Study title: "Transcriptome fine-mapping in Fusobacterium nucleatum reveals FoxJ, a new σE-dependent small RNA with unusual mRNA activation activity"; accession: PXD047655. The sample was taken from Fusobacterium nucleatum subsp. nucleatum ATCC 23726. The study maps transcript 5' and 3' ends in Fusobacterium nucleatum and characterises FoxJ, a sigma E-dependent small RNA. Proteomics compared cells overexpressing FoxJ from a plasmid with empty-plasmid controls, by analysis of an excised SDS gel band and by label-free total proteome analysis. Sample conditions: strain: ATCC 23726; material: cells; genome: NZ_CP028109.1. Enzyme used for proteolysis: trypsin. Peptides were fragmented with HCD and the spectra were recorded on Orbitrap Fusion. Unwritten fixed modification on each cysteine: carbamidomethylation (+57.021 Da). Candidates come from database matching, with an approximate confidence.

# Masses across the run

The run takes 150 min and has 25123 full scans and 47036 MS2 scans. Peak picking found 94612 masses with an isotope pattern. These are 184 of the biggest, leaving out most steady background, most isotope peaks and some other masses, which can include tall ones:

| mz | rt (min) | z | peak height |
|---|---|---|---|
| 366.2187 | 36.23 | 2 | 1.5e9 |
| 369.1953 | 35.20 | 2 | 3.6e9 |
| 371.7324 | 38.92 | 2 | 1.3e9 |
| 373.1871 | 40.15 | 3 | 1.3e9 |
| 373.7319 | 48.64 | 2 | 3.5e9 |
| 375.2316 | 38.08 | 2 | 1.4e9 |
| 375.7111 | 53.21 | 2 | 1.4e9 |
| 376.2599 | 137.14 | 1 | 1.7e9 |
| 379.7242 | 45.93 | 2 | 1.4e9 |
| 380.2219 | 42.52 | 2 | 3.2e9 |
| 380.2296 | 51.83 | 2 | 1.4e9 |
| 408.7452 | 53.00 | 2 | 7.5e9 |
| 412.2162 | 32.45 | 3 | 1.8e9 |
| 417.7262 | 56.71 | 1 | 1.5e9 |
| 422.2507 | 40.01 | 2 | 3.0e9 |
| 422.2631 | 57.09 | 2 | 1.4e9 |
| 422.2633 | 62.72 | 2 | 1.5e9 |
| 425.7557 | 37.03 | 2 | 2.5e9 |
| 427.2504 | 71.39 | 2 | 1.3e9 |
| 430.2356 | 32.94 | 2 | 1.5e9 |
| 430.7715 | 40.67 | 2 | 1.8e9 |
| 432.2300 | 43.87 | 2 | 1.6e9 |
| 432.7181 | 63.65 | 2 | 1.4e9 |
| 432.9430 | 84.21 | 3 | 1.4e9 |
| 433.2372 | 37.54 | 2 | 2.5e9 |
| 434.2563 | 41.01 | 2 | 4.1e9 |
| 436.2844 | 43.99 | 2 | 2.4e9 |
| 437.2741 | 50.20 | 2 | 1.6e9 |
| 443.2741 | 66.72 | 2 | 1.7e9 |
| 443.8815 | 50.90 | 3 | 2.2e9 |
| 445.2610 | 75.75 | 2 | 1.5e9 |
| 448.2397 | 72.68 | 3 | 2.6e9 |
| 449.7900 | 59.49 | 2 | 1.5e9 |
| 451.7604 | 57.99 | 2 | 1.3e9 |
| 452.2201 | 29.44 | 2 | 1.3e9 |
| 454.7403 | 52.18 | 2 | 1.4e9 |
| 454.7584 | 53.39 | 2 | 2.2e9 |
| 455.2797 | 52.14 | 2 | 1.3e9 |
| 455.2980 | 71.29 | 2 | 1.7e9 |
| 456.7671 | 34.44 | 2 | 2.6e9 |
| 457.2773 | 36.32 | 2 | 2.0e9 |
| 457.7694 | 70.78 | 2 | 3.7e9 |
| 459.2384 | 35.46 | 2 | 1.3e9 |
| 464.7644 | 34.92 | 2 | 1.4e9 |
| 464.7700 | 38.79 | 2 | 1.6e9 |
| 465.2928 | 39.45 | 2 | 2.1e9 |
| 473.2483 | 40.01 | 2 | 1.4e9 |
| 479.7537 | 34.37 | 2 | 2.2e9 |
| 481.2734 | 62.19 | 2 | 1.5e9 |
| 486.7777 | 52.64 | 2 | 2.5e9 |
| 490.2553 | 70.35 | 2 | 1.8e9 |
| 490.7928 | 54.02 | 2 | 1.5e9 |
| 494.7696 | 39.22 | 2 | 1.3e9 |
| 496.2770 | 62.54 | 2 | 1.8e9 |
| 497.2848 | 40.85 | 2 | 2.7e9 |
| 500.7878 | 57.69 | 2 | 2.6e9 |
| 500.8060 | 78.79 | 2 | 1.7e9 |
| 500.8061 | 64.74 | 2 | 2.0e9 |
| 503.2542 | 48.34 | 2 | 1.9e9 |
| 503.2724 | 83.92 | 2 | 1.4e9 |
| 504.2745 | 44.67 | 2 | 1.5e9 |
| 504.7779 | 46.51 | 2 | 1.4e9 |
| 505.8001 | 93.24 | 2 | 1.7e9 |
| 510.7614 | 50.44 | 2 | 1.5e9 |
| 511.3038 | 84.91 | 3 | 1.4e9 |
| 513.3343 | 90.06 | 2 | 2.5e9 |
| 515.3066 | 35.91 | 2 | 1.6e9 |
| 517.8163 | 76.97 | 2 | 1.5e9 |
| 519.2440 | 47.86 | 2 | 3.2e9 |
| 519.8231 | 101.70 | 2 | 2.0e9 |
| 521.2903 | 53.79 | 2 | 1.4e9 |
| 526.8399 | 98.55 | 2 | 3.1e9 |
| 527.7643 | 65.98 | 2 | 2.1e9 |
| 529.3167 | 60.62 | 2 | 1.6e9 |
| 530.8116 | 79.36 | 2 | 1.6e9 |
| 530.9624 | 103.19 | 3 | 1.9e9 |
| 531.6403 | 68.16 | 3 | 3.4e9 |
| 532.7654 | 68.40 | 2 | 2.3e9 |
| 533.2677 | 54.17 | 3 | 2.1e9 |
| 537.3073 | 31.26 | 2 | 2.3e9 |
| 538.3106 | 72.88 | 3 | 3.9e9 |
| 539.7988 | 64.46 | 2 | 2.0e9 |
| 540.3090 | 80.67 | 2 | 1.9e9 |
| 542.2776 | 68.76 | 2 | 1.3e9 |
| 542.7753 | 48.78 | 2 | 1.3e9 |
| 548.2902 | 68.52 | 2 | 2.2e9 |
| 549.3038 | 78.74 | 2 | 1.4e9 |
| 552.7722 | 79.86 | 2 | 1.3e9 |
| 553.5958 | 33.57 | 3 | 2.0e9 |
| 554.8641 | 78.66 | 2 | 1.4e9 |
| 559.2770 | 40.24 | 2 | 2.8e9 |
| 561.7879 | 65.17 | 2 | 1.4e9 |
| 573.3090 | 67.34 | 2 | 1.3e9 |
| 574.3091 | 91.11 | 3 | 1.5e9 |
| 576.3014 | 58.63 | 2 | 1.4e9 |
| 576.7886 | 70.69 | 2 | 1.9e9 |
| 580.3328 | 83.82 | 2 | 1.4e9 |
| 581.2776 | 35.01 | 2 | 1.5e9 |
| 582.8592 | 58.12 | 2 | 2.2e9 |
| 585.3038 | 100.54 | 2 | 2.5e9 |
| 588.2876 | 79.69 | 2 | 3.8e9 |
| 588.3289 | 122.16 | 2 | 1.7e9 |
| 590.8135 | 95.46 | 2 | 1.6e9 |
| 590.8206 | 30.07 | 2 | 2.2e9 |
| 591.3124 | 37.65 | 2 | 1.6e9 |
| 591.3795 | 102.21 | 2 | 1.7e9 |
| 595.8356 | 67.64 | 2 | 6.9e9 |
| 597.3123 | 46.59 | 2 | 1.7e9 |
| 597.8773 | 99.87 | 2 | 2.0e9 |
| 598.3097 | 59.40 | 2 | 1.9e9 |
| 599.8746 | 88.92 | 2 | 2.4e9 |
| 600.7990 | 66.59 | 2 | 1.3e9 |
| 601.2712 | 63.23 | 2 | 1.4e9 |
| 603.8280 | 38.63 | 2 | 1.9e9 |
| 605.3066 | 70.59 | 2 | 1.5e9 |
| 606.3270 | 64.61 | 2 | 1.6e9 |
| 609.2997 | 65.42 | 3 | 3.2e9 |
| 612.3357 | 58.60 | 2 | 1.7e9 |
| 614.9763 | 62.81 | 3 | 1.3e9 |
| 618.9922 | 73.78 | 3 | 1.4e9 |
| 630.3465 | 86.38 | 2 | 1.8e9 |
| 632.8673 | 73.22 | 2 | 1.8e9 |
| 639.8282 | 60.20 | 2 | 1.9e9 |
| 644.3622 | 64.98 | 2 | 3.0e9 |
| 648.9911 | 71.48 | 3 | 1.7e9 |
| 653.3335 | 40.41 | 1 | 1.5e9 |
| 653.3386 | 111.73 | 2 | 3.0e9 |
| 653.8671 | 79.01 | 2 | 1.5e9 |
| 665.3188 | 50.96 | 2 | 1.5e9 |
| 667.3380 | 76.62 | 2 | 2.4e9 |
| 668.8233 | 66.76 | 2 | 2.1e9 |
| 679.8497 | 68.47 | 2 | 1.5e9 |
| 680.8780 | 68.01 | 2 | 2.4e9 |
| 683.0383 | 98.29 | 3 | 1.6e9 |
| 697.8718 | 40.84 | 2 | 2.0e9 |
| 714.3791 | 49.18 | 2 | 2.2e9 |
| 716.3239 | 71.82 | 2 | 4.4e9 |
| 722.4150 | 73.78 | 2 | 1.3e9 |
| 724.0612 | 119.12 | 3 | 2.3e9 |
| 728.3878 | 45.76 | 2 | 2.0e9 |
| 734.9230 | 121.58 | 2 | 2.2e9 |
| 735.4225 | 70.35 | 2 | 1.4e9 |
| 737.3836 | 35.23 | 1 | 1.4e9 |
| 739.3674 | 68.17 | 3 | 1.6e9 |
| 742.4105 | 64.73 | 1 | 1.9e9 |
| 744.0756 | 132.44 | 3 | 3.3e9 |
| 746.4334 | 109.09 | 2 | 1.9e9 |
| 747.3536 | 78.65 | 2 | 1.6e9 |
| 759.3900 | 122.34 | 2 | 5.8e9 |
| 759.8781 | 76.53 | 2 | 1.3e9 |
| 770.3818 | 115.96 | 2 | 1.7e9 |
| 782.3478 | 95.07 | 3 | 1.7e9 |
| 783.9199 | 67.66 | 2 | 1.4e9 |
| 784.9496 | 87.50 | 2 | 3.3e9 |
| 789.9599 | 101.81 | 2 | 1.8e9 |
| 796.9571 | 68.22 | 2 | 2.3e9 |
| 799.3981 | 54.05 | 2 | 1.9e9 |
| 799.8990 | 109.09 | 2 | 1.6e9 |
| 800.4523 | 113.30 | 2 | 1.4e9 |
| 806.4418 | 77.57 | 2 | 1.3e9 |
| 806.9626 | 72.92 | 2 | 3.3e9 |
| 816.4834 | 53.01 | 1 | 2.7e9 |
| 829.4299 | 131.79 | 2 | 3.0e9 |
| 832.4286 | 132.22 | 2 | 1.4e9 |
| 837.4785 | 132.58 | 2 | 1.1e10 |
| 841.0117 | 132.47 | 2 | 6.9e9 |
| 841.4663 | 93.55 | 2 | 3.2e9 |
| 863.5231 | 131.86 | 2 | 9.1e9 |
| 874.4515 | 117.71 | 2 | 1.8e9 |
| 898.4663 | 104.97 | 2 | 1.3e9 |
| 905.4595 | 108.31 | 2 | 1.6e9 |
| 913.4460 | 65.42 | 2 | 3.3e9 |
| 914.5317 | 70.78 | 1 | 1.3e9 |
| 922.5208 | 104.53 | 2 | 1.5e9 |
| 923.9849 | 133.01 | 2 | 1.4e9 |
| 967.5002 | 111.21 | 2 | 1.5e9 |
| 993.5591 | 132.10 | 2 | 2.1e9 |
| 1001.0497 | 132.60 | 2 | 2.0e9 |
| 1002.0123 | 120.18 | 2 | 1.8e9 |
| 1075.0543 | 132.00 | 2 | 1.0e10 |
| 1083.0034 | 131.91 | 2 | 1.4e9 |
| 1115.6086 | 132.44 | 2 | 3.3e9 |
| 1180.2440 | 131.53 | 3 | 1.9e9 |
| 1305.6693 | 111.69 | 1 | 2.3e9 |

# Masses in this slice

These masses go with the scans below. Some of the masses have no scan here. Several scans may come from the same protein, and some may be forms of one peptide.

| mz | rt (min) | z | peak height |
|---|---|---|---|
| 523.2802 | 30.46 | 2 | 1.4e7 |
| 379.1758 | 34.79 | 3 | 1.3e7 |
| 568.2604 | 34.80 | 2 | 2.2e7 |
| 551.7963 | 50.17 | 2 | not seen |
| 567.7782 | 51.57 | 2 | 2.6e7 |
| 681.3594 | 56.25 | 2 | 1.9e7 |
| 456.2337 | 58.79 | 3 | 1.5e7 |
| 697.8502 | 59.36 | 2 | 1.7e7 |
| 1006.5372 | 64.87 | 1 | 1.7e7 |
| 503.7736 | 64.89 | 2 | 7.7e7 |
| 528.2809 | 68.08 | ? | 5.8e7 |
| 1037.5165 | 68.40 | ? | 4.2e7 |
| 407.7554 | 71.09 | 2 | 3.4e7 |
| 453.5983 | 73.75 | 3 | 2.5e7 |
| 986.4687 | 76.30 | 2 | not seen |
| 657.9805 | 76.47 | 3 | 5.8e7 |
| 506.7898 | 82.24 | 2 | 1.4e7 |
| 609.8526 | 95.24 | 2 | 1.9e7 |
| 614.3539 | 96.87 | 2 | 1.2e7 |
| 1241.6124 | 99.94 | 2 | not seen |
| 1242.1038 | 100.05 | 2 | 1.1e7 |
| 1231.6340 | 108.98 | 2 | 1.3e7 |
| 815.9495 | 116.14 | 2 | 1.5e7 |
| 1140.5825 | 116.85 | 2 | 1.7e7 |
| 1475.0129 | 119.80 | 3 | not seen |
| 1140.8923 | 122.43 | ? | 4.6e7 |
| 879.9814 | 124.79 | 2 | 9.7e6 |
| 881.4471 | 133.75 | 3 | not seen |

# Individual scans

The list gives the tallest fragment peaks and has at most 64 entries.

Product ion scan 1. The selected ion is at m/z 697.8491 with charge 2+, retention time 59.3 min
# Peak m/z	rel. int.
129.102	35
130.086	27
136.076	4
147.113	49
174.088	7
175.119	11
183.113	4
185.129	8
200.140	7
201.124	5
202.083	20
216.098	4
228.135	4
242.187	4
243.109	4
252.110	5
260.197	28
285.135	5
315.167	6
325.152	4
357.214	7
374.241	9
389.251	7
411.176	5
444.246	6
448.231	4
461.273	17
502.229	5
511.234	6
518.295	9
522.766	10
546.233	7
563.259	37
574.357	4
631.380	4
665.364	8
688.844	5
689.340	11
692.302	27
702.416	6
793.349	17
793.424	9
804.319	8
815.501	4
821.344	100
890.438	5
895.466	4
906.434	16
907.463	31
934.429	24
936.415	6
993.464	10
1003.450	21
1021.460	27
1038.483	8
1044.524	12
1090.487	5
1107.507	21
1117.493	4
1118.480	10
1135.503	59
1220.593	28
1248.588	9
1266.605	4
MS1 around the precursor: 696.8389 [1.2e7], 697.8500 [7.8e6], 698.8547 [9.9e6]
Ranked matches:
  RGFSDEEISNLK (prob. 99%)
Explained peaks: 129.102 y1-H2O, 130.086 y1-NH3, 147.113 y1, 183.113 internal IS-H2O, 200.140 internal NL-CO, 201.124 internal IS, 228.135 internal NL, 242.187 y2-H2O, 260.197 y2, 315.167 internal ISN, 357.214 y3-NH3, 374.241 y3, 411.176 b7²⁺, 444.246 y4-NH3, 448.231 b4, 461.273 y4, 502.229 b9-H2O²⁺, 511.234 b9²⁺, 546.233 b5-NH3, 563.259 b5, 574.357 y5, 688.844 prec-H2O²⁺, 689.340 prec-NH3²⁺, 692.302 b6, 793.349 a7, 804.319 b7-NH3, 821.344 b7, 906.434 a8, 934.429 b8, 993.464 a9, 1003.450 b9-H2O, 1021.460 b9, 1107.507 a10, 1117.493 b10-H2O, 1118.480 b10-NH3, 1135.503 b10, 1220.593 y11-H2O, 1248.588 b11
Likely interfering peptide: NSFHNQFELTR [z=2] - 175.119 y1, 202.083 b2, 389.251 y3, 518.295 y4, 665.364 y5, 793.424 y6, 907.463 y7, 1044.524 y8

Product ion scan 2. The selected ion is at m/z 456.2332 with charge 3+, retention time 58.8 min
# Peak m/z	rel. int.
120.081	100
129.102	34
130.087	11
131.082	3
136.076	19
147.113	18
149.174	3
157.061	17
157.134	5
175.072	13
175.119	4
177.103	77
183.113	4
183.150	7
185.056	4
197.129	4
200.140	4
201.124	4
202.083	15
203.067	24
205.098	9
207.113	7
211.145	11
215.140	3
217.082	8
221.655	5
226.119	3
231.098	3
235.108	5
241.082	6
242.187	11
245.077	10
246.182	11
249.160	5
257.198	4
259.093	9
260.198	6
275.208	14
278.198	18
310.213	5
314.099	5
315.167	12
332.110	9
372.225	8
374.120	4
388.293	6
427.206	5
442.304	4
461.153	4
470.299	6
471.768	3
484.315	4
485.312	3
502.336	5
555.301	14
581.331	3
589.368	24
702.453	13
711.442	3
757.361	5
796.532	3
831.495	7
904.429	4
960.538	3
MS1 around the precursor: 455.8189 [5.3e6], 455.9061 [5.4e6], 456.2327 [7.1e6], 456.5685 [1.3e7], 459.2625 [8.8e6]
Ranked matches:
  GFSDEEISNLKK (prob. 99%)
Explained peaks: 120.081 imm F, 129.102 y1-H2O, 130.087 y1-NH3, 147.113 y1, 175.072 internal SD-CO, 177.103 a2, 183.113 internal IS-H2O, 185.056 internal SD-H2O, 201.124 internal IS, 202.083 internal SN, 203.067 internal SD, 205.098 b2, 207.113 internal FS-CO, 217.082 internal DE-CO, 231.098 internal EE-CO, 235.108 internal FS, 241.082 internal EE-H2O, 242.187 internal LK, 245.077 internal DE, 257.198 y2-H2O, 259.093 internal EE, 275.208 y2, 314.099 internal SDE-H2O, 315.167 internal ISN, 332.110 internal SDE, 374.120 internal DEE, 388.293 y3, 461.153 internal SDEE, 471.768 y8-H2O²⁺, 485.312 y4-NH3, 502.336 y4, 589.368 y5, 702.453 y6, 831.495 y7, 960.538 y8

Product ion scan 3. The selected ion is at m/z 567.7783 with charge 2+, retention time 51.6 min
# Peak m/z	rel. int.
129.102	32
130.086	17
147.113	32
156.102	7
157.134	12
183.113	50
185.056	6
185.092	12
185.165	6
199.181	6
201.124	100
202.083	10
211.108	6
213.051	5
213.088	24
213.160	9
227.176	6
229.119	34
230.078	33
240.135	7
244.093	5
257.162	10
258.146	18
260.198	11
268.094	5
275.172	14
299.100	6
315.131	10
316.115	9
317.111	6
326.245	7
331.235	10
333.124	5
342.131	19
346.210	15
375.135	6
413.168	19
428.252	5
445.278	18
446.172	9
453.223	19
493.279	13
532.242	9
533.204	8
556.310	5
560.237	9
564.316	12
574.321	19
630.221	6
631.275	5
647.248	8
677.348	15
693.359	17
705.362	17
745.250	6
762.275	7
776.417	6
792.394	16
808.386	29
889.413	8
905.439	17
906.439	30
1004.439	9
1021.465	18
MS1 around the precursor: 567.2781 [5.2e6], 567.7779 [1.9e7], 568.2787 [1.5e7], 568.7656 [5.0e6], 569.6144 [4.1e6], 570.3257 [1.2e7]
Ranked matches:
  LDNSMENAIK (prob. 99%)
Explained peaks: 129.102 y1-H2O, 130.086 y1-NH3, 147.113 y1, 201.124 a2, 202.083 internal NS, 211.108 b2-H2O, 229.119 b2, 230.078 internal DN, 244.093 internal EN, 260.198 y2, 299.100 internal DNS-H2O, 315.131 internal ENA, 317.111 internal DNS, 331.235 y3, 333.124 internal NSM, 375.135 internal MEN, 413.168 b4-NH3, 428.252 y4-NH3, 445.278 y4, 446.172 internal MENA, 556.310 y5-H2O, 574.321 y5, 705.362 y6, 792.394 y7, 889.413 y8-NH3, 906.439 y8, 1004.439 y9-NH3, 1021.465 y9
Likely interfering peptide: EVPDEAFAQK [z=2] - 275.172 y2, 346.210 y3, 493.279 y4, 564.316 y5, 693.359 y6, 808.386 y7, 905.439 y8

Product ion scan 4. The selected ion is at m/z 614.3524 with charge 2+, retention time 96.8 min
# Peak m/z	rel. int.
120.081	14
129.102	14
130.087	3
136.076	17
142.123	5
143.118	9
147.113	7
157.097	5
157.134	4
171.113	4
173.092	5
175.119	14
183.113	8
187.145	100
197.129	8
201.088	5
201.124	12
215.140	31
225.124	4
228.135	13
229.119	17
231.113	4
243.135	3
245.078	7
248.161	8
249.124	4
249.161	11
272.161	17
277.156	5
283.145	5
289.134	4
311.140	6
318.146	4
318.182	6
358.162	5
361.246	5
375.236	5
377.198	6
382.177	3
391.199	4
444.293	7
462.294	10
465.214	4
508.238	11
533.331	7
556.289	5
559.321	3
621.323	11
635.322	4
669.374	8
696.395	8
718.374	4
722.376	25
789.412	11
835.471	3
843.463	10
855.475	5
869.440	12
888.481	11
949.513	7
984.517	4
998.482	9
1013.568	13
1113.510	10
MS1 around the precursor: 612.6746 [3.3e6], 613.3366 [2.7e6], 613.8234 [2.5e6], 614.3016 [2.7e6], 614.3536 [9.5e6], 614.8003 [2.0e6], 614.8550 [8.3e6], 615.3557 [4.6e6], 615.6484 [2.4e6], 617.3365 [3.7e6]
Ranked matches:
  TIGIFYATLTK (prob. 99%)
Explained peaks: 120.081 imm F, 129.102 y1-H2O, 130.087 y1-NH3, 136.076 imm Y, 143.118 internal IG-CO, 147.113 y1, 171.113 internal IG, 173.092 internal AT, 187.145 a2, 197.129 b2-H2O, 215.140 b2, 248.161 y2, 272.161 b3, 283.145 internal FY-CO, 311.140 internal FY, 318.182 internal GIF, 361.246 y3, 382.177 internal FYA, 462.294 y4, 533.331 y5, 696.395 y6, 843.463 y7, 1013.568 y9
Likely interfering peptide: IYNIYDVIGR [z=2] - 175.119 y1, 277.156 b2, 391.199 b3, 444.293 y4, 559.321 y5, 835.471 y7, 949.513 y8

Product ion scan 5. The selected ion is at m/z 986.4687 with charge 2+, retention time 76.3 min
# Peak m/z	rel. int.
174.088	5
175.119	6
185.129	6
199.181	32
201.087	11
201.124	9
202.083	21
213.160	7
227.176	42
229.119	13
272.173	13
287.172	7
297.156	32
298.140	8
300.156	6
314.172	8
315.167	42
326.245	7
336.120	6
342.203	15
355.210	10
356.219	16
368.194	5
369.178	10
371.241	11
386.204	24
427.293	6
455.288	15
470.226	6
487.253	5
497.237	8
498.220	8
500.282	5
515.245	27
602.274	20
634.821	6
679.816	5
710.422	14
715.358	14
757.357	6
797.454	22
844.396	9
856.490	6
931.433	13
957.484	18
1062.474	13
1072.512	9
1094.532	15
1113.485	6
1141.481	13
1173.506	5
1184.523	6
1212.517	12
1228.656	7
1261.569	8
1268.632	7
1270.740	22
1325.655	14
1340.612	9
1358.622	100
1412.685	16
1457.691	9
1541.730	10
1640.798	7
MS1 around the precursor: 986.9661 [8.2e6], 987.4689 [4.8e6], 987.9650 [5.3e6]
Ranked matches:
  NSLAEVPAQMSELSCHAK (prob. 99%)
Explained peaks: 174.088 a2, 185.129 internal LA, 201.087 internal AE, 201.124 y2-NH3, 202.083 b2, 229.119 internal EV, 287.172 a3, 297.156 b3-H2O, 298.140 b3-NH3, 300.156 internal AEV, 314.172 internal LAE, 315.167 b3, 355.210 y3, 368.194 b4-H2O, 369.178 b4-NH3, 386.204 b4, 487.253 a5, 497.237 b5-H2O, 498.220 b5-NH3, 515.245 b5, 602.274 y5, 679.816 y12²⁺, 715.358 y6, 844.396 y7, 931.433 y8, 1062.474 y9, 1173.506 y10-NH3, 1261.569 y11, 1340.612 y12-H2O, 1358.622 y12, 1457.691 b14

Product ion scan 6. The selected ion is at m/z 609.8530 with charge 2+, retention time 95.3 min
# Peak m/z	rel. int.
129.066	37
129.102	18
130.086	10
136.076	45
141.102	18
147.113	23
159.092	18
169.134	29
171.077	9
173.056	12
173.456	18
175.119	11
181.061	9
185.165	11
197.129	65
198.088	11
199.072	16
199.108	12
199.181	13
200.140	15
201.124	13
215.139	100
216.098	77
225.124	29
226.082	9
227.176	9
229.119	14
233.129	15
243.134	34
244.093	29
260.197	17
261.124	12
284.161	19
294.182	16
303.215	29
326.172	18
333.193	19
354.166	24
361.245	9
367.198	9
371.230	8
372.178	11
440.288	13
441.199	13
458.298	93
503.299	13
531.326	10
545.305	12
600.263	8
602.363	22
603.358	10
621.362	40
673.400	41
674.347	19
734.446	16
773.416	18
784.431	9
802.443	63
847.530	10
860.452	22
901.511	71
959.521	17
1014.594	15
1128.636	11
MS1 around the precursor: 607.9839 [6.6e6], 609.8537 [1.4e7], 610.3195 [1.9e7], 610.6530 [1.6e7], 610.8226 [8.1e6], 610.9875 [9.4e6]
Ranked matches:
  EIELLYPTLK (prob. 99%)
Explained peaks: 129.102 y1-H2O, 130.086 y1-NH3, 136.076 imm Y, 147.113 y1, 215.139 a2, 225.124 b2-H2O, 243.134 b2, 260.197 y2, 354.166 b3-H2O, 361.245 y3, 372.178 b3, 440.288 y4-H2O, 458.298 y4, 621.362 y5, 734.446 y6, 847.530 y7

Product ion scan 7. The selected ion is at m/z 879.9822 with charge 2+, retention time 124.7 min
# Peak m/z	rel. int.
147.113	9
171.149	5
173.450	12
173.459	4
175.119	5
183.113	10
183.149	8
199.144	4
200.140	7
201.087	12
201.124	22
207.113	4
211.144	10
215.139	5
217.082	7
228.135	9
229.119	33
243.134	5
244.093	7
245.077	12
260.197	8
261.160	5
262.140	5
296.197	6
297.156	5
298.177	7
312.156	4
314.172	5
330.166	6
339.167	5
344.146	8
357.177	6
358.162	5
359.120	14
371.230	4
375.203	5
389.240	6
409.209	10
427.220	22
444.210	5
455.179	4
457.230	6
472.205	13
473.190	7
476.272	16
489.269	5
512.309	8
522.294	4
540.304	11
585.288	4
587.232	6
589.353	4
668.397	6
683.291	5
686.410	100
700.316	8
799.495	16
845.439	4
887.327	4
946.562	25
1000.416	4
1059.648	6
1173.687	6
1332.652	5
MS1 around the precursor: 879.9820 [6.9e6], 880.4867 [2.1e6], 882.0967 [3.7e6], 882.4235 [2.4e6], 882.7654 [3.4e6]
Ranked matches:
  IDIDENIFIPLSELK (prob. 99%)
Explained peaks: 147.113 y1, 183.149 internal IP-CO, 200.140 internal NI-CO, 201.124 a2, 211.144 internal IP, 215.139 internal EL-CO, 217.082 internal SE, 228.135 internal NI, 229.119 b2, 243.134 internal EL, 244.093 internal EN, 245.077 internal DE, 260.197 y2, 261.160 internal IF, 298.177 internal PLS, 312.156 internal LSE-H2O, 330.166 internal LSE, 339.167 internal ENI-H2O, 344.146 internal DID, 357.177 internal ENI, 358.162 internal IDE, 359.120 internal DEN, 371.230 y3-H2O, 375.203 internal NIF, 389.240 y3, 427.220 internal PLSE, 457.230 b4, 472.205 internal IDEN, 473.190 internal DIDE, 476.272 y4, 540.304 internal PLSEL, 589.353 y5, 668.397 y6-H2O, 683.291 b6-NH3, 686.410 y6, 700.316 b6, 799.495 y7, 946.562 y8, 1059.648 y9, 1173.687 y10

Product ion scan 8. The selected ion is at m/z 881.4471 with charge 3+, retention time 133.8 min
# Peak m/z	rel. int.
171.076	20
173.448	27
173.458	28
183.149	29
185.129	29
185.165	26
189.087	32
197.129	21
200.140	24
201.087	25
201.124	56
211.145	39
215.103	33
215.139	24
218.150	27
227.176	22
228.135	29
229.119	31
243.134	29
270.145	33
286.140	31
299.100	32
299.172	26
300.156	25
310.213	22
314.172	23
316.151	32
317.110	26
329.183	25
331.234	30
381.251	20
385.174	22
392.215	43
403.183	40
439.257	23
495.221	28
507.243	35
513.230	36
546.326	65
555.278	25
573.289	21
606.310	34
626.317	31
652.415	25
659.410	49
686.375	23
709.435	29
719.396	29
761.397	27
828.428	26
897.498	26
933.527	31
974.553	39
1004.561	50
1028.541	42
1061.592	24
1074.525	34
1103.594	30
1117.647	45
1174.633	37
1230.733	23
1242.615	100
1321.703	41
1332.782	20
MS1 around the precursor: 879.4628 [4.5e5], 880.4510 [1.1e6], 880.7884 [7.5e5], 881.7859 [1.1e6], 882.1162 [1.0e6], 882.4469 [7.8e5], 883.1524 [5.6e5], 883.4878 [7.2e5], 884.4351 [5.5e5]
Ranked matches:
  STVDVAISSTCTVFAESEVISQLAK (prob. 99%)
Explained peaks: 171.076 b2-H2O, 189.087 b2, 200.140 y2-H2O, 201.124 y2-NH3, 218.150 y2, 270.145 b3-H2O, 286.140 internal DVA, 314.172 internal VDV, 316.151 internal TVD, 329.183 internal ISQ, 331.234 y3, 385.174 b4-H2O, 403.183 b4, 546.326 y5, 555.278 b6-H2O, 573.289 b6, 659.410 y6, 686.375 b7, 974.553 y9, 1103.594 y10, 1174.633 y11, 1321.703 y12

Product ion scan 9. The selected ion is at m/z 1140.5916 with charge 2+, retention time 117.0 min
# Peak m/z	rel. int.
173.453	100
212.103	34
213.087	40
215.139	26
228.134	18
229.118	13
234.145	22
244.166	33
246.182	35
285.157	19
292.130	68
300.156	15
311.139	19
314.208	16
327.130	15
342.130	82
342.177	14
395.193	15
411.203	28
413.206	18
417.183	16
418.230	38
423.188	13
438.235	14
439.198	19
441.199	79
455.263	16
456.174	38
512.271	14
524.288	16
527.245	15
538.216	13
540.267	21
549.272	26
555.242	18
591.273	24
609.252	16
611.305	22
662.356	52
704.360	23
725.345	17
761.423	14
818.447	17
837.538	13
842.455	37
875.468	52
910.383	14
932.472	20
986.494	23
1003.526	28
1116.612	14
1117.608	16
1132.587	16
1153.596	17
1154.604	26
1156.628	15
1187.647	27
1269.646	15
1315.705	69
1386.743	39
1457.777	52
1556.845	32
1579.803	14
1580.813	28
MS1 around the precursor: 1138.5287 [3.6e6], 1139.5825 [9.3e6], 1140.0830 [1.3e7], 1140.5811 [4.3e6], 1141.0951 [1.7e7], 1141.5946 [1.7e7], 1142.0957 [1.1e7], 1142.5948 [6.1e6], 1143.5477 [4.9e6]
Ranked matches:
  GAYFLFPNVHSIIDIGGQDSK via the M+2 peak (prob. 75%)
Explained peaks: 234.145 y2, 292.130 b3, 411.203 a4, 439.198 b4, 591.273 y6, 704.360 y7, 932.472 y9, 1132.587 y11, 1269.646 y12, 1579.803 y15, 1580.813 y15 M+1

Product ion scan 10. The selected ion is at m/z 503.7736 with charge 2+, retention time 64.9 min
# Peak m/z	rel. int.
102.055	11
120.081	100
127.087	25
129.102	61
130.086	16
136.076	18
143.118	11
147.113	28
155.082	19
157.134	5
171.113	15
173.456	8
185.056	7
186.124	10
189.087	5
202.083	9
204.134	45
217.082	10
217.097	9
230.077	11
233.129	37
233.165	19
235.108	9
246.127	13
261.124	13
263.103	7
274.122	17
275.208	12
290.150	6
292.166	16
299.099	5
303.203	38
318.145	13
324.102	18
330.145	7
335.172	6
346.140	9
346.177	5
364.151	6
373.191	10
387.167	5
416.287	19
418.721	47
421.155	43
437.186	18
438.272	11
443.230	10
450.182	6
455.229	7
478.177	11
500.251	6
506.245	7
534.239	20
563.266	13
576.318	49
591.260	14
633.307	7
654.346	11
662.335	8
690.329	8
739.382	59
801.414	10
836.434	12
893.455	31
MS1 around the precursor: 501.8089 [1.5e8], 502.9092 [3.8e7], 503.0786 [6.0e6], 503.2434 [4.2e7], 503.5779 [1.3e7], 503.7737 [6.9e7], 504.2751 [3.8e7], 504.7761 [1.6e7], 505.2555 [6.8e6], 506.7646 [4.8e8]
Ranked matches:
  IGPYCIVGK (prob. 99%)
Explained peaks: 129.102 y1-H2O, 130.086 y1-NH3, 136.076 imm Y, 143.118 a2, 147.113 y1, 171.113 b2, 186.124 y2-H2O, 204.134 y2, 303.203 y3, 318.145 internal GPY, 373.191 internal CIV, 416.287 y4, 418.721 y7²⁺, 421.155 internal PYC, 437.186 internal YCI, 478.177 internal GPYC, 534.239 internal PYCI, 563.266 a5, 576.318 y5, 591.260 b5, 633.307 internal PYCIV, 690.329 internal PYCIVG, 739.382 y6, 836.434 y7, 893.455 y8

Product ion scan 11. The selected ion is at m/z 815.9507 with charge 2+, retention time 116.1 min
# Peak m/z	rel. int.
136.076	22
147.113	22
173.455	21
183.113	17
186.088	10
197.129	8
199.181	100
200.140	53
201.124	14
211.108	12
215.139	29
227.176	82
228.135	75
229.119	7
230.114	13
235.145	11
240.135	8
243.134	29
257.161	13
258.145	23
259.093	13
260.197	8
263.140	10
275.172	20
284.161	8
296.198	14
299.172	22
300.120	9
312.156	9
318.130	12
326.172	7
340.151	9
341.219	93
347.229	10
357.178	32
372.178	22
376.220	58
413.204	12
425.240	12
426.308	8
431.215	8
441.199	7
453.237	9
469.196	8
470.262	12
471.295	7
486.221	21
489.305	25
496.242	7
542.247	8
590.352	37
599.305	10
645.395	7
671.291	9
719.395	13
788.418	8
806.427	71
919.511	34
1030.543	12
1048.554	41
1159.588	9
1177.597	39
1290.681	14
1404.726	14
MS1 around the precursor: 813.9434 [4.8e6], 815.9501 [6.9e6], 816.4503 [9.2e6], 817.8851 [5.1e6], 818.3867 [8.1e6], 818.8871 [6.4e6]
Ranked matches:
  ILNLEEISETLTQK (prob. 99%)
Explained peaks: 147.113 y1, 183.113 internal IS-H2O, 197.129 internal TL-H2O, 199.181 a2, 200.140 internal LN-CO, 201.124 internal IS, 215.139 internal TL, 227.176 b2, 228.135 internal LN, 230.114 internal TQ, 243.134 internal LE, 257.161 y2-H2O, 258.145 y2-NH3, 259.093 internal EE, 275.172 y2, 300.120 internal SET-H2O, 318.130 internal SET, 341.219 b3, 357.178 internal NLE, 372.178 internal LEE, 376.220 y3, 431.215 internal ISET, 470.262 internal LNLE, 471.295 y4-H2O, 486.221 internal NLEE, 489.305 y4, 590.352 y5, 719.395 y6, 788.418 y7-H2O, 806.427 y7, 919.511 y8, 1030.543 y9-H2O, 1048.554 y9, 1159.588 y10-H2O, 1177.597 y10, 1290.681 y11, 1404.726 y12

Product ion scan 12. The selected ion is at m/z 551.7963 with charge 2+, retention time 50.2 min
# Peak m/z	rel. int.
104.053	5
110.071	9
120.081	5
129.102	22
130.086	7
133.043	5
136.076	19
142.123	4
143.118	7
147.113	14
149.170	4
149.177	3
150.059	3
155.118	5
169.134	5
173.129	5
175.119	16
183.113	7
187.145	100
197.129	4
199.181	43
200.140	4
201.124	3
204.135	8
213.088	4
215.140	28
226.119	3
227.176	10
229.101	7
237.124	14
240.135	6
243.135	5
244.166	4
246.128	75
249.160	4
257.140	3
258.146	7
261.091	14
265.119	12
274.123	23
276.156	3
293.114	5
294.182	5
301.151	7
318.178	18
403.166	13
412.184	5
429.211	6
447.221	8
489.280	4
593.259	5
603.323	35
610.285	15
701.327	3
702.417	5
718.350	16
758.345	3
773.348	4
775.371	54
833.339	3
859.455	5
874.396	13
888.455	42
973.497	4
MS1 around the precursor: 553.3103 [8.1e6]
Ranked matches:
  TIIGN(+0.98)NNSIR (prob. 98%)
Explained peaks: 175.119 y1, 187.145 a2, 197.129 b2-H2O, 215.140 b2, 429.211 internal NNSI, 489.280 y4, 603.323 y5, 701.327 y6-NH3, 718.350 y6, 758.345 y7-NH3, 775.371 y7, 888.455 y8

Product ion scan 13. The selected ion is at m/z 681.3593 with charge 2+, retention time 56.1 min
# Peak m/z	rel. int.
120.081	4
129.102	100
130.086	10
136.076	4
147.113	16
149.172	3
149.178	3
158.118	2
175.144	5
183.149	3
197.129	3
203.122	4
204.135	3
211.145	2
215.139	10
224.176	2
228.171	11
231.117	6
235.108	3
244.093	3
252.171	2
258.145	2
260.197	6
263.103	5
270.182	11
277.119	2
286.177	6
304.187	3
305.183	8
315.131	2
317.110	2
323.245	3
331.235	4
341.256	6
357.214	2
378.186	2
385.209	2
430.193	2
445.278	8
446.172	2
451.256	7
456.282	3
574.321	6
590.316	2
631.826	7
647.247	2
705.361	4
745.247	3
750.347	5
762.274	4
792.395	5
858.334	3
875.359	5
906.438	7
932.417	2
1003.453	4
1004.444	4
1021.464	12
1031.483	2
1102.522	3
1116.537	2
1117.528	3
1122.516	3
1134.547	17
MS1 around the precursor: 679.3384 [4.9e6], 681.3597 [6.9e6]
Compared with scan 3, the neutral mass is about 227.16 Da heavier. Recurring here: scan 3's y2, y3, y4, y5, y6, y7, y8 and y9. Moved by the same mass: scan 3's b2 to 456.282 (b4 here).
Ranked matches:
  VKLDNSMENAIK (prob. 99%)
Explained peaks: 129.102 y1-H2O, 130.086 y1-NH3, 147.113 y1, 211.145 b2-NH3, 228.171 b2, 260.197 y2, 315.131 internal ENA, 317.110 internal DNS, 323.245 b3-H2O, 331.235 y3, 341.256 b3, 357.214 internal KLD, 430.193 internal LDNS, 445.278 y4, 446.172 internal MENA, 456.282 b4, 574.321 y5, 631.826 y11²⁺, 705.361 y6, 792.395 y7, 906.438 y8, 1003.453 y9-H2O, 1004.444 y9-NH3, 1021.464 y9, 1031.483 b9, 1102.522 b10, 1116.537 y10-H2O, 1117.528 y10-NH3, 1134.547 y10

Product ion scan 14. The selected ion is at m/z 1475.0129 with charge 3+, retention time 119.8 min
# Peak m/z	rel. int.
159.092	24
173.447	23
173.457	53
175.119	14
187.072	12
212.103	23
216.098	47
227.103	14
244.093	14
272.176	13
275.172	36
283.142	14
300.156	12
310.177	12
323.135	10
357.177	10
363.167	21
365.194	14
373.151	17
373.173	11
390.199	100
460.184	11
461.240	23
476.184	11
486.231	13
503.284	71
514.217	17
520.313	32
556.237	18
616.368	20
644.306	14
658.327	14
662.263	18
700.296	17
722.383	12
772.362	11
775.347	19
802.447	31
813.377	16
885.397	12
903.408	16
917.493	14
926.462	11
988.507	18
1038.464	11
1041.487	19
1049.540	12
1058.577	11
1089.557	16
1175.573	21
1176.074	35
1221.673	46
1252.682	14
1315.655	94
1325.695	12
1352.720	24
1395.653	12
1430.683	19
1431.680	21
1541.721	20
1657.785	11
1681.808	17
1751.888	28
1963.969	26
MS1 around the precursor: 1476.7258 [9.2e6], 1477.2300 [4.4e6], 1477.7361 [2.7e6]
Ranked matches: no reliable match

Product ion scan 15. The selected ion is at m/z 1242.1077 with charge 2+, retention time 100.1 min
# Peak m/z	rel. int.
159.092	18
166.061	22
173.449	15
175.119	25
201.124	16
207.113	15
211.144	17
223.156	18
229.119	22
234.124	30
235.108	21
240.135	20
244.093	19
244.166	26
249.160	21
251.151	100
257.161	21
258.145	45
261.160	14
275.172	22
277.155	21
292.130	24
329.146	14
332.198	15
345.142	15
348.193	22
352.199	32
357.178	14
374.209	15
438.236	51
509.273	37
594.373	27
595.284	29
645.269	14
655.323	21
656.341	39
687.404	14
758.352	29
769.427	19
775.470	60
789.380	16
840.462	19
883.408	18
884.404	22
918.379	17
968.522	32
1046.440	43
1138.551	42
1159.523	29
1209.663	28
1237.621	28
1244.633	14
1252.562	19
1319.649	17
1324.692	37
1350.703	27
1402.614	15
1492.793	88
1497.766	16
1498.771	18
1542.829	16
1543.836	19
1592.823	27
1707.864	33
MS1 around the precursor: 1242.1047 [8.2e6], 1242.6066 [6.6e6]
Ranked matches:
  LHTNEYCQLN(+0.98)GAIGAALFAYQK (prob. 50%)
  IHTNEYCQLN(+0.98)GAIGAALFAYQK (prob. 50%)
Explained peaks (first sequence): 223.156 a2, 244.093 internal N(+0.98)GA, 251.151 b2, 257.161 y2-H2O, 258.145 y2-NH3, 275.172 y2, 332.198 internal ALF, 345.142 internal TNE, 352.199 b3, 357.178 internal QLN(+0.98), 438.236 y3, 509.273 y4, 595.284 b5, 656.341 y5, 758.352 b6, 769.427 y6, 840.462 y7, 918.379 b7, 968.522 y9, 1046.440 b8, 1159.523 b9, 1209.663 y12, 1324.692 y13, 1402.614 b12

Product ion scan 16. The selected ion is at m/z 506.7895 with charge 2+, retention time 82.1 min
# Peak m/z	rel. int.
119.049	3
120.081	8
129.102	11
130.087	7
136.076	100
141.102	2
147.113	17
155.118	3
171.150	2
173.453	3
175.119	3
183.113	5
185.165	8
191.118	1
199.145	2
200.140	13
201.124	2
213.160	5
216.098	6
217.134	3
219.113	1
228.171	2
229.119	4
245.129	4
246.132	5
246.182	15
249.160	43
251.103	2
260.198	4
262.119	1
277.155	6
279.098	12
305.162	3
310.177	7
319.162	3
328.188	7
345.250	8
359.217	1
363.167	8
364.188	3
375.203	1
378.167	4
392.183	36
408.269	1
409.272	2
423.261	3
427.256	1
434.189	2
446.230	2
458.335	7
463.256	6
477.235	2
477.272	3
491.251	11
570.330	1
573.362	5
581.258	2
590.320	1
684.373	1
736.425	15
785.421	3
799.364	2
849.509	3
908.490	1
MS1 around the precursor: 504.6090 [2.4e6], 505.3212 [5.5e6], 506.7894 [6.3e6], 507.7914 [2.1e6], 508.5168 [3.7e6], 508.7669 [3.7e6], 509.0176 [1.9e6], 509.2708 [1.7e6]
Ranked matches:
  YLYDIVVK (prob. 99%)
Explained peaks: 129.102 y1-H2O, 130.087 y1-NH3, 136.076 imm Y, 147.113 y1, 171.150 internal VV-CO, 185.165 internal IV-CO, 199.145 internal VV, 201.124 internal DI-CO, 213.160 internal IV, 228.171 y2-H2O, 229.119 internal DI, 246.182 y2, 249.160 a2, 251.103 internal YD-CO, 277.155 b2, 279.098 internal YD, 328.188 internal DIV, 345.250 y3, 392.183 internal LYD, 427.256 internal DIVV, 458.335 y4, 491.251 internal YDIV, 573.362 y5, 736.425 y6, 849.509 y7

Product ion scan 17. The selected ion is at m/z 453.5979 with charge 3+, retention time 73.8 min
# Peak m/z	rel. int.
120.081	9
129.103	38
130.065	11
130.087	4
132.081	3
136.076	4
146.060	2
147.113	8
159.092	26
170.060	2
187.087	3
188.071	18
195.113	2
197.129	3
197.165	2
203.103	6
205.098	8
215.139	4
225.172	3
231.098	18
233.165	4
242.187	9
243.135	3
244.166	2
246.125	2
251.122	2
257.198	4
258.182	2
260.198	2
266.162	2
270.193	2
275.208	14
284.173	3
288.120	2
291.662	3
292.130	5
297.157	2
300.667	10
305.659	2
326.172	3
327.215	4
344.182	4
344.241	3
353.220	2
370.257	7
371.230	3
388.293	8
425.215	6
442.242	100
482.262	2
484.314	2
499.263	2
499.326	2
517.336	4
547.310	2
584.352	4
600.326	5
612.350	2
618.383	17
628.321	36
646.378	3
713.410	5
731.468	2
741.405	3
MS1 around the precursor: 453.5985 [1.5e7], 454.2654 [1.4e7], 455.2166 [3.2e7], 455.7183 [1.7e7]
Ranked matches:
  RIGDWITEIKK (prob. 99%)
Explained peaks: 129.103 y1-H2O, 130.087 y1-NH3, 147.113 y1, 159.092 imm W, 197.129 internal IT-H2O, 203.103 internal TE-CO, 215.139 internal IT, 231.098 internal TE, 242.187 internal IK, 243.135 internal EI, 257.198 y2-H2O, 258.182 y2-NH3, 270.193 b2, 275.208 y2, 305.659 b5-H2O²⁺, 326.172 internal ITE-H2O, 327.215 b3, 344.182 internal ITE, 353.220 internal EIK-H2O, 371.230 internal EIK, 388.293 y3, 425.215 b4-NH3, 442.242 b4, 499.326 y4-H2O, 517.336 y4, 600.326 a5, 618.383 y5, 628.321 b5, 713.410 a6, 731.468 y6, 741.405 b6

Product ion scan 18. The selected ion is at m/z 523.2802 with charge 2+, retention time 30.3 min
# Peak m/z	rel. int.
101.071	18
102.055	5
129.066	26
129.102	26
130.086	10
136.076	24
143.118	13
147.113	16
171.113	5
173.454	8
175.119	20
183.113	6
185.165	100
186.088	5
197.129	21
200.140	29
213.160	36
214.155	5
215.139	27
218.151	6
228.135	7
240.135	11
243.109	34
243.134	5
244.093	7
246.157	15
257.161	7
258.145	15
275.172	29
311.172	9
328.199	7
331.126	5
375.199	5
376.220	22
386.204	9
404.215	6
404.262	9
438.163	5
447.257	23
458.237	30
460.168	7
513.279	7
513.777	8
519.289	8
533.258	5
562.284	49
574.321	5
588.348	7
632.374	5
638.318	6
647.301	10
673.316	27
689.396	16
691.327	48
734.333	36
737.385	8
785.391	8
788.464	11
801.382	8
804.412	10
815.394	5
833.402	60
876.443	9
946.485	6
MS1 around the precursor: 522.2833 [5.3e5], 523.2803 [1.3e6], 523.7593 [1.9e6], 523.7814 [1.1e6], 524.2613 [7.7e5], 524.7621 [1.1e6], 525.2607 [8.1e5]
Ranked matches:
  VIVSNEEQK (prob. 99%)
Explained peaks: 101.071 imm Q, 102.055 imm E, 129.102 y1-H2O, 130.086 y1-NH3, 147.113 y1, 185.165 a2, 213.160 b2, 257.161 y2-H2O, 258.145 y2-NH3, 275.172 y2, 331.126 internal SNE, 386.204 y3-H2O, 404.215 y3, 460.168 internal SNEE, 533.258 y4, 647.301 y5, 734.333 y6, 815.394 y7-H2O, 833.402 y7, 946.485 y8

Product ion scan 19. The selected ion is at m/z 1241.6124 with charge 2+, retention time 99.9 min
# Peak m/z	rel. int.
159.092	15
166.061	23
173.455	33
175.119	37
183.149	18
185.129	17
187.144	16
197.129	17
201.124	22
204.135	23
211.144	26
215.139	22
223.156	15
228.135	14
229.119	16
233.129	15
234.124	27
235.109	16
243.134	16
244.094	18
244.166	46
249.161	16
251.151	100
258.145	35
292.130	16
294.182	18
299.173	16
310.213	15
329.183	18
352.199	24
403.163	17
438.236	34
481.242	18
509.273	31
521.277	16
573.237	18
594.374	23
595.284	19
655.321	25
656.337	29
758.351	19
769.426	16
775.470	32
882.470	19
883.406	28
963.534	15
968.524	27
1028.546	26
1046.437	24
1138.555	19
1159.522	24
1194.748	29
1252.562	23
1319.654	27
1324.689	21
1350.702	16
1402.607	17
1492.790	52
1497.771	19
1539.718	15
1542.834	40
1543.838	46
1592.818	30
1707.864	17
Ranked matches:
  LHTNEYCQLNGAIGAALFAYQK (prob. 70%)
  IHTNEYCQLNGAIGAALFAYQK (prob. 25%)
Explained peaks (first sequence): 223.156 a2, 251.151 b2, 258.145 y2-NH3, 299.173 internal GAIG, 352.199 b3, 438.236 y3, 509.273 y4, 595.284 b5, 656.337 y5, 758.351 b6, 769.426 y6, 968.524 y9, 1046.437 b8, 1159.522 b9, 1707.864 y16-NH3

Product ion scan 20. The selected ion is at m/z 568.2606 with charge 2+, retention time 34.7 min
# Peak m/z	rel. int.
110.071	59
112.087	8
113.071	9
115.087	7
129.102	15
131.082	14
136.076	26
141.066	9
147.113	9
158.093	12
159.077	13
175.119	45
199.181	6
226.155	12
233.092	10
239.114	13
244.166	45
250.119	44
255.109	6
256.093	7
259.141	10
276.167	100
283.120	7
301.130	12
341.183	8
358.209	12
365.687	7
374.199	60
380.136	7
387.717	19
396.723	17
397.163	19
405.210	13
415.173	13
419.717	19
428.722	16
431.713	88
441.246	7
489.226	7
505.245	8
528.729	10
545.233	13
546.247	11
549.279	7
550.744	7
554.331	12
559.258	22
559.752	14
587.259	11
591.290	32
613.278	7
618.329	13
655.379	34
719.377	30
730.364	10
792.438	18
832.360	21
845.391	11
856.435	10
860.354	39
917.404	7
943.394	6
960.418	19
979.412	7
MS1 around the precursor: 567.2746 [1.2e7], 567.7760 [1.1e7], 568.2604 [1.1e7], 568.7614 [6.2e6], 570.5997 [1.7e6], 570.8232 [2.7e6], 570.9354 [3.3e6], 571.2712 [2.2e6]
Ranked matches:
  GTDDRWETR (prob. 99%)
Explained peaks: 112.087 imm R-NH3, 131.082 a2, 141.066 b2-H2O, 158.093 y1-NH3, 159.077 b2, 175.119 y1, 256.093 b3-H2O, 259.141 y2-NH3, 276.167 y2, 365.687 y5-NH3²⁺, 374.199 y5²⁺, 405.210 y3, 431.713 y6²⁺, 489.226 y7²⁺, 545.233 b5, 559.258 prec-H2O²⁺, 559.752 prec-NH3²⁺, 587.259 internal DRWE, 591.290 y4, 730.364 y5-NH3, 832.360 a7, 845.391 y6-NH3, 860.354 b7, 943.394 b8-H2O, 960.418 y7-NH3
Likely interfering peptide: NYHTLM(+15.99)NPK [z=2] - 147.113 y1, 244.166 y2, 358.209 y3, 415.173 b3, 505.245 y4, 618.329 y5, 719.377 y6, 856.435 y7

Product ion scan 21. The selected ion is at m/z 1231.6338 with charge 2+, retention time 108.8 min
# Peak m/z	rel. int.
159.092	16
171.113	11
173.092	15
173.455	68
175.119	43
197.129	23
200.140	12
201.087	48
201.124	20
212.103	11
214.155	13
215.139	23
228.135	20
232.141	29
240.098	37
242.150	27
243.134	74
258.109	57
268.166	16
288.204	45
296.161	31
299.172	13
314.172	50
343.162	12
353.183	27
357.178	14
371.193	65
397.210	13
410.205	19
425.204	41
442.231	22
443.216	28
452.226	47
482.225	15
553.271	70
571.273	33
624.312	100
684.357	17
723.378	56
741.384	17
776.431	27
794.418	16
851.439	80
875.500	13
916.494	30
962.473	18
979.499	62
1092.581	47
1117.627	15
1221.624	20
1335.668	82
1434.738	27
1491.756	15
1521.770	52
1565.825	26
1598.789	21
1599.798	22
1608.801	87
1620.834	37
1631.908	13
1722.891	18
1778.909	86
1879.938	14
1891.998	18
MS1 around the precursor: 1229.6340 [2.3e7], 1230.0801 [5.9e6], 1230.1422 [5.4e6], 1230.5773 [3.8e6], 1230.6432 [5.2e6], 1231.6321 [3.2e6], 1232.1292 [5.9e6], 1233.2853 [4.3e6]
Ranked matches:
  EALEQIGLSSVNELQGAVATGYGR (prob. 99%)
Explained peaks: 171.113 internal IG, 173.092 a2, 175.119 y1, 201.087 b2, 201.124 internal LS, 214.155 internal QI-CO, 215.139 internal LE-CO, 228.135 internal GAV, 232.141 y2, 240.098 internal EQ-H2O, 242.150 internal QI, 243.134 internal LE, 258.109 internal EQ, 296.161 b3-H2O, 299.172 internal QIG, 314.172 b3, 343.162 internal VNE, 353.183 internal LEQ-H2O, 357.178 internal NEL, 371.193 internal LEQ, 425.204 b4-H2O, 442.231 internal ALEQ, 443.216 b4, 452.226 y4, 553.271 y5, 571.273 b5, 624.312 y6, 684.357 b6, 723.378 y7, 741.384 b7, 794.418 y8, 851.439 y9, 962.473 y10-NH3, 979.499 y10, 1092.581 y11, 1221.624 y12, 1335.668 y13, 1434.738 y14, 1521.770 y15, 1608.801 y16, 1778.909 y18, 1891.998 y19

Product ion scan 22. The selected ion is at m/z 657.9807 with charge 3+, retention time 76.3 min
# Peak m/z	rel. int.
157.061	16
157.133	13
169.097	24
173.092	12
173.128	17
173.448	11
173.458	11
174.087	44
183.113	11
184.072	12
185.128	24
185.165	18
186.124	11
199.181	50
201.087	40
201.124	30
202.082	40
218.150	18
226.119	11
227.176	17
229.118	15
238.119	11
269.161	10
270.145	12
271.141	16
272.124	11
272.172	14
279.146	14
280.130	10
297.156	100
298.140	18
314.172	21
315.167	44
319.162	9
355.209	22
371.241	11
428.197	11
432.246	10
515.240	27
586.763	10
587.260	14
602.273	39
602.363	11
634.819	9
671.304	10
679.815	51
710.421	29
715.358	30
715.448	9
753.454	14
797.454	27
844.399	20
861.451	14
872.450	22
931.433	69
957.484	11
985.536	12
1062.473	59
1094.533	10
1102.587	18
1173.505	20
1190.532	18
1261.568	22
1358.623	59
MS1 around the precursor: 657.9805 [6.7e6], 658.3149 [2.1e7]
The same neutral mass as scan 5, in a different charge state and at about the same time. The peaks in common include scan 5's y5, y6, y7, y8, y9, y11, y12 and y12²⁺.
Ranked matches:
  NSLAEVPAQMSELSCHAK (prob. 99%)
Explained peaks: 157.133 internal LA-CO, 169.097 internal PA, 173.092 internal AE-CO, 174.087 a2, 184.072 b2-H2O, 185.128 internal LA, 201.087 internal AE, 201.124 y2-NH3, 202.082 b2, 218.150 y2, 229.118 internal EV, 297.156 b3-H2O, 298.140 b3-NH3, 314.172 internal LAE, 315.167 b3, 355.209 y3, 428.197 internal PAQM, 586.763 y10-H2O²⁺, 587.260 y10-NH3²⁺, 602.273 y5, 671.304 y12-NH3²⁺, 679.815 y12²⁺, 715.358 y6, 844.399 y7, 931.433 y8, 1062.473 y9, 1173.505 y10-NH3, 1190.532 y10, 1261.568 y11, 1358.623 y12

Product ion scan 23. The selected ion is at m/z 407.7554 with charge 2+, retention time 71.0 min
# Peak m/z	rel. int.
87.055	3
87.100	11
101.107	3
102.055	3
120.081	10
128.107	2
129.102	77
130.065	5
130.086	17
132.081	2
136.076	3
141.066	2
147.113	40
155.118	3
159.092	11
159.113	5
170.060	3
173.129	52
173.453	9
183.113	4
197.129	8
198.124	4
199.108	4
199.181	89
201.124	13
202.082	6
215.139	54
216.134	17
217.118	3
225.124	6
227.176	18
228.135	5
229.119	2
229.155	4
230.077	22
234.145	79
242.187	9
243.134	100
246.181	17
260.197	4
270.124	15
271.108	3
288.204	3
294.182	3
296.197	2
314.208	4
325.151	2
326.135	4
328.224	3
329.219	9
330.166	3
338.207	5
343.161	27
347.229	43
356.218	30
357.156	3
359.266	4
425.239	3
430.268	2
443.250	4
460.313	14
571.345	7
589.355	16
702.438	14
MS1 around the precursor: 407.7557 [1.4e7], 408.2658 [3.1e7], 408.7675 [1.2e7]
Ranked matches:
  LLNDLKV (prob. 40%)
  NLDLIVK (prob. 15%)
Explained peaks (first sequence): 87.055 imm N, 101.107 imm K, 199.181 a2, 227.176 b2, 229.155 y2-NH3, 246.181 y2, 359.266 y3

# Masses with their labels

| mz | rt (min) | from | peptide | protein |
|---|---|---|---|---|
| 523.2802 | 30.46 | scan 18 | VIVSNEEQK | Peptidase, U32 family (D5RF03) |
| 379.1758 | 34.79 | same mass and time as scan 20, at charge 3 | GTDDRWETR | lpxA |
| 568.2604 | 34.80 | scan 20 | GTDDRWETR | lpxA |
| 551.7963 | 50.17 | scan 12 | TIIGN(+0.98)NNSIR | lpxA |
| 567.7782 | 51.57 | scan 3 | LDNSMENAIK | rbfA |
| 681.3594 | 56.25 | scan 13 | VKLDNSMENAIK | rbfA |
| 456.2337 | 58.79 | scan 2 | GFSDEEISNLKK | lpxA |
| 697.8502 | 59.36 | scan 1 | RGFSDEEISNLK | lpxA |
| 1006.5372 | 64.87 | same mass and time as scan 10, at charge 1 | IGPYCIVGK | lpxA |
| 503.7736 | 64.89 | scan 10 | IGPYCIVGK | lpxA |
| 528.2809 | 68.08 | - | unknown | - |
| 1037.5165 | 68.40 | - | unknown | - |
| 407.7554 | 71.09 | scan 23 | LLNDLKV (only a guess) | rbfA, if the peptide is right |
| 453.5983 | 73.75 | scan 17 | RIGDWITEIKK | Flavodoxin (D5RBL7) |
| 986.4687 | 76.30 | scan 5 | NSLAEVPAQMSELSCHAK | hgdC |
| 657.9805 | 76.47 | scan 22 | NSLAEVPAQMSELSCHAK | hgdC |
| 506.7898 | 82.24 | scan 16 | YLYDIVVK | Flavodoxin (D5RBL7) |
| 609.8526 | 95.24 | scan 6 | EIELLYPTLK | Peptidase, U32 family (D5RF03) |
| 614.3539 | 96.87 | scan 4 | TIGIFYATLTK | Flavodoxin (D5RBL7) |
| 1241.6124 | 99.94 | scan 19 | LHTNEYCQLNGAIGAALFAYQK (I or L uncertain) | hgdC |
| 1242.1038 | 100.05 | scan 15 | LHTNEYCQLN(+0.98)GAIGAALFAYQK (I or L uncertain) | hgdC |
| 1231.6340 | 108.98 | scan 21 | EALEQIGLSSVNELQGAVATGYGR | hgdC |
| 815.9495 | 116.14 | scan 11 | ILNLEEISETLTQK | Peptidase, U32 family (D5RF03) |
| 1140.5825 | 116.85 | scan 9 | GAYFLFPNVHSIIDIGGQDSK via the M+2 peak (uncertain) | hgdC, if the peptide is right |
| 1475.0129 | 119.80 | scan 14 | unknown | - |
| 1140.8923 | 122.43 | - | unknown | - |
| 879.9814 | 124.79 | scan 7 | IDIDENIFIPLSELK | Peptidase, U32 family (D5RF03) |
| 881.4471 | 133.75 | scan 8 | STVDVAISSTCTVFAESEVISQLAK | hgdC |

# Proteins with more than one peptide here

- Scans 1, 2, 10, 12 and 20: 5 peptides of Acyl-[acyl-carrier-protein]--UDP-N-acetylglucosamine O-acyltransferase (lpxA, Q8RFU2). These scans cover residues 22-30, 80-89, 97-105 and 200-212 of its 257 residues.
- Scans 3 and 13: 2 peptides of Ribosome-binding factor A (rbfA, Q8RHJ7). These scans cover residues 99-110 of its 120 residues. Scan 23 may belong here too.
- Scans 4, 16 and 17: 3 peptides of Flavodoxin (HMPREF0397_0602, D5RBL7). These scans cover residues 11-21, 111-118 and 162-172 of its 175 residues.
- Scans 5, 8, 15, 19, 21 and 22: 4 peptides of (R)-2-hydroxyglutaryl-CoA dehydratase activator (hgdC, D5RC21). These scans cover residues 48-89, 158-182 and 238-259 of its 265 residues. Scan 9 may belong here too.
- Scans 6, 7, 11 and 18: 4 peptides of Peptidase, U32 family (HMPREF0397_1788, D5RF03). These scans cover residues 71-80, 403-416, 446-460 and 510-518 of its 720 residues.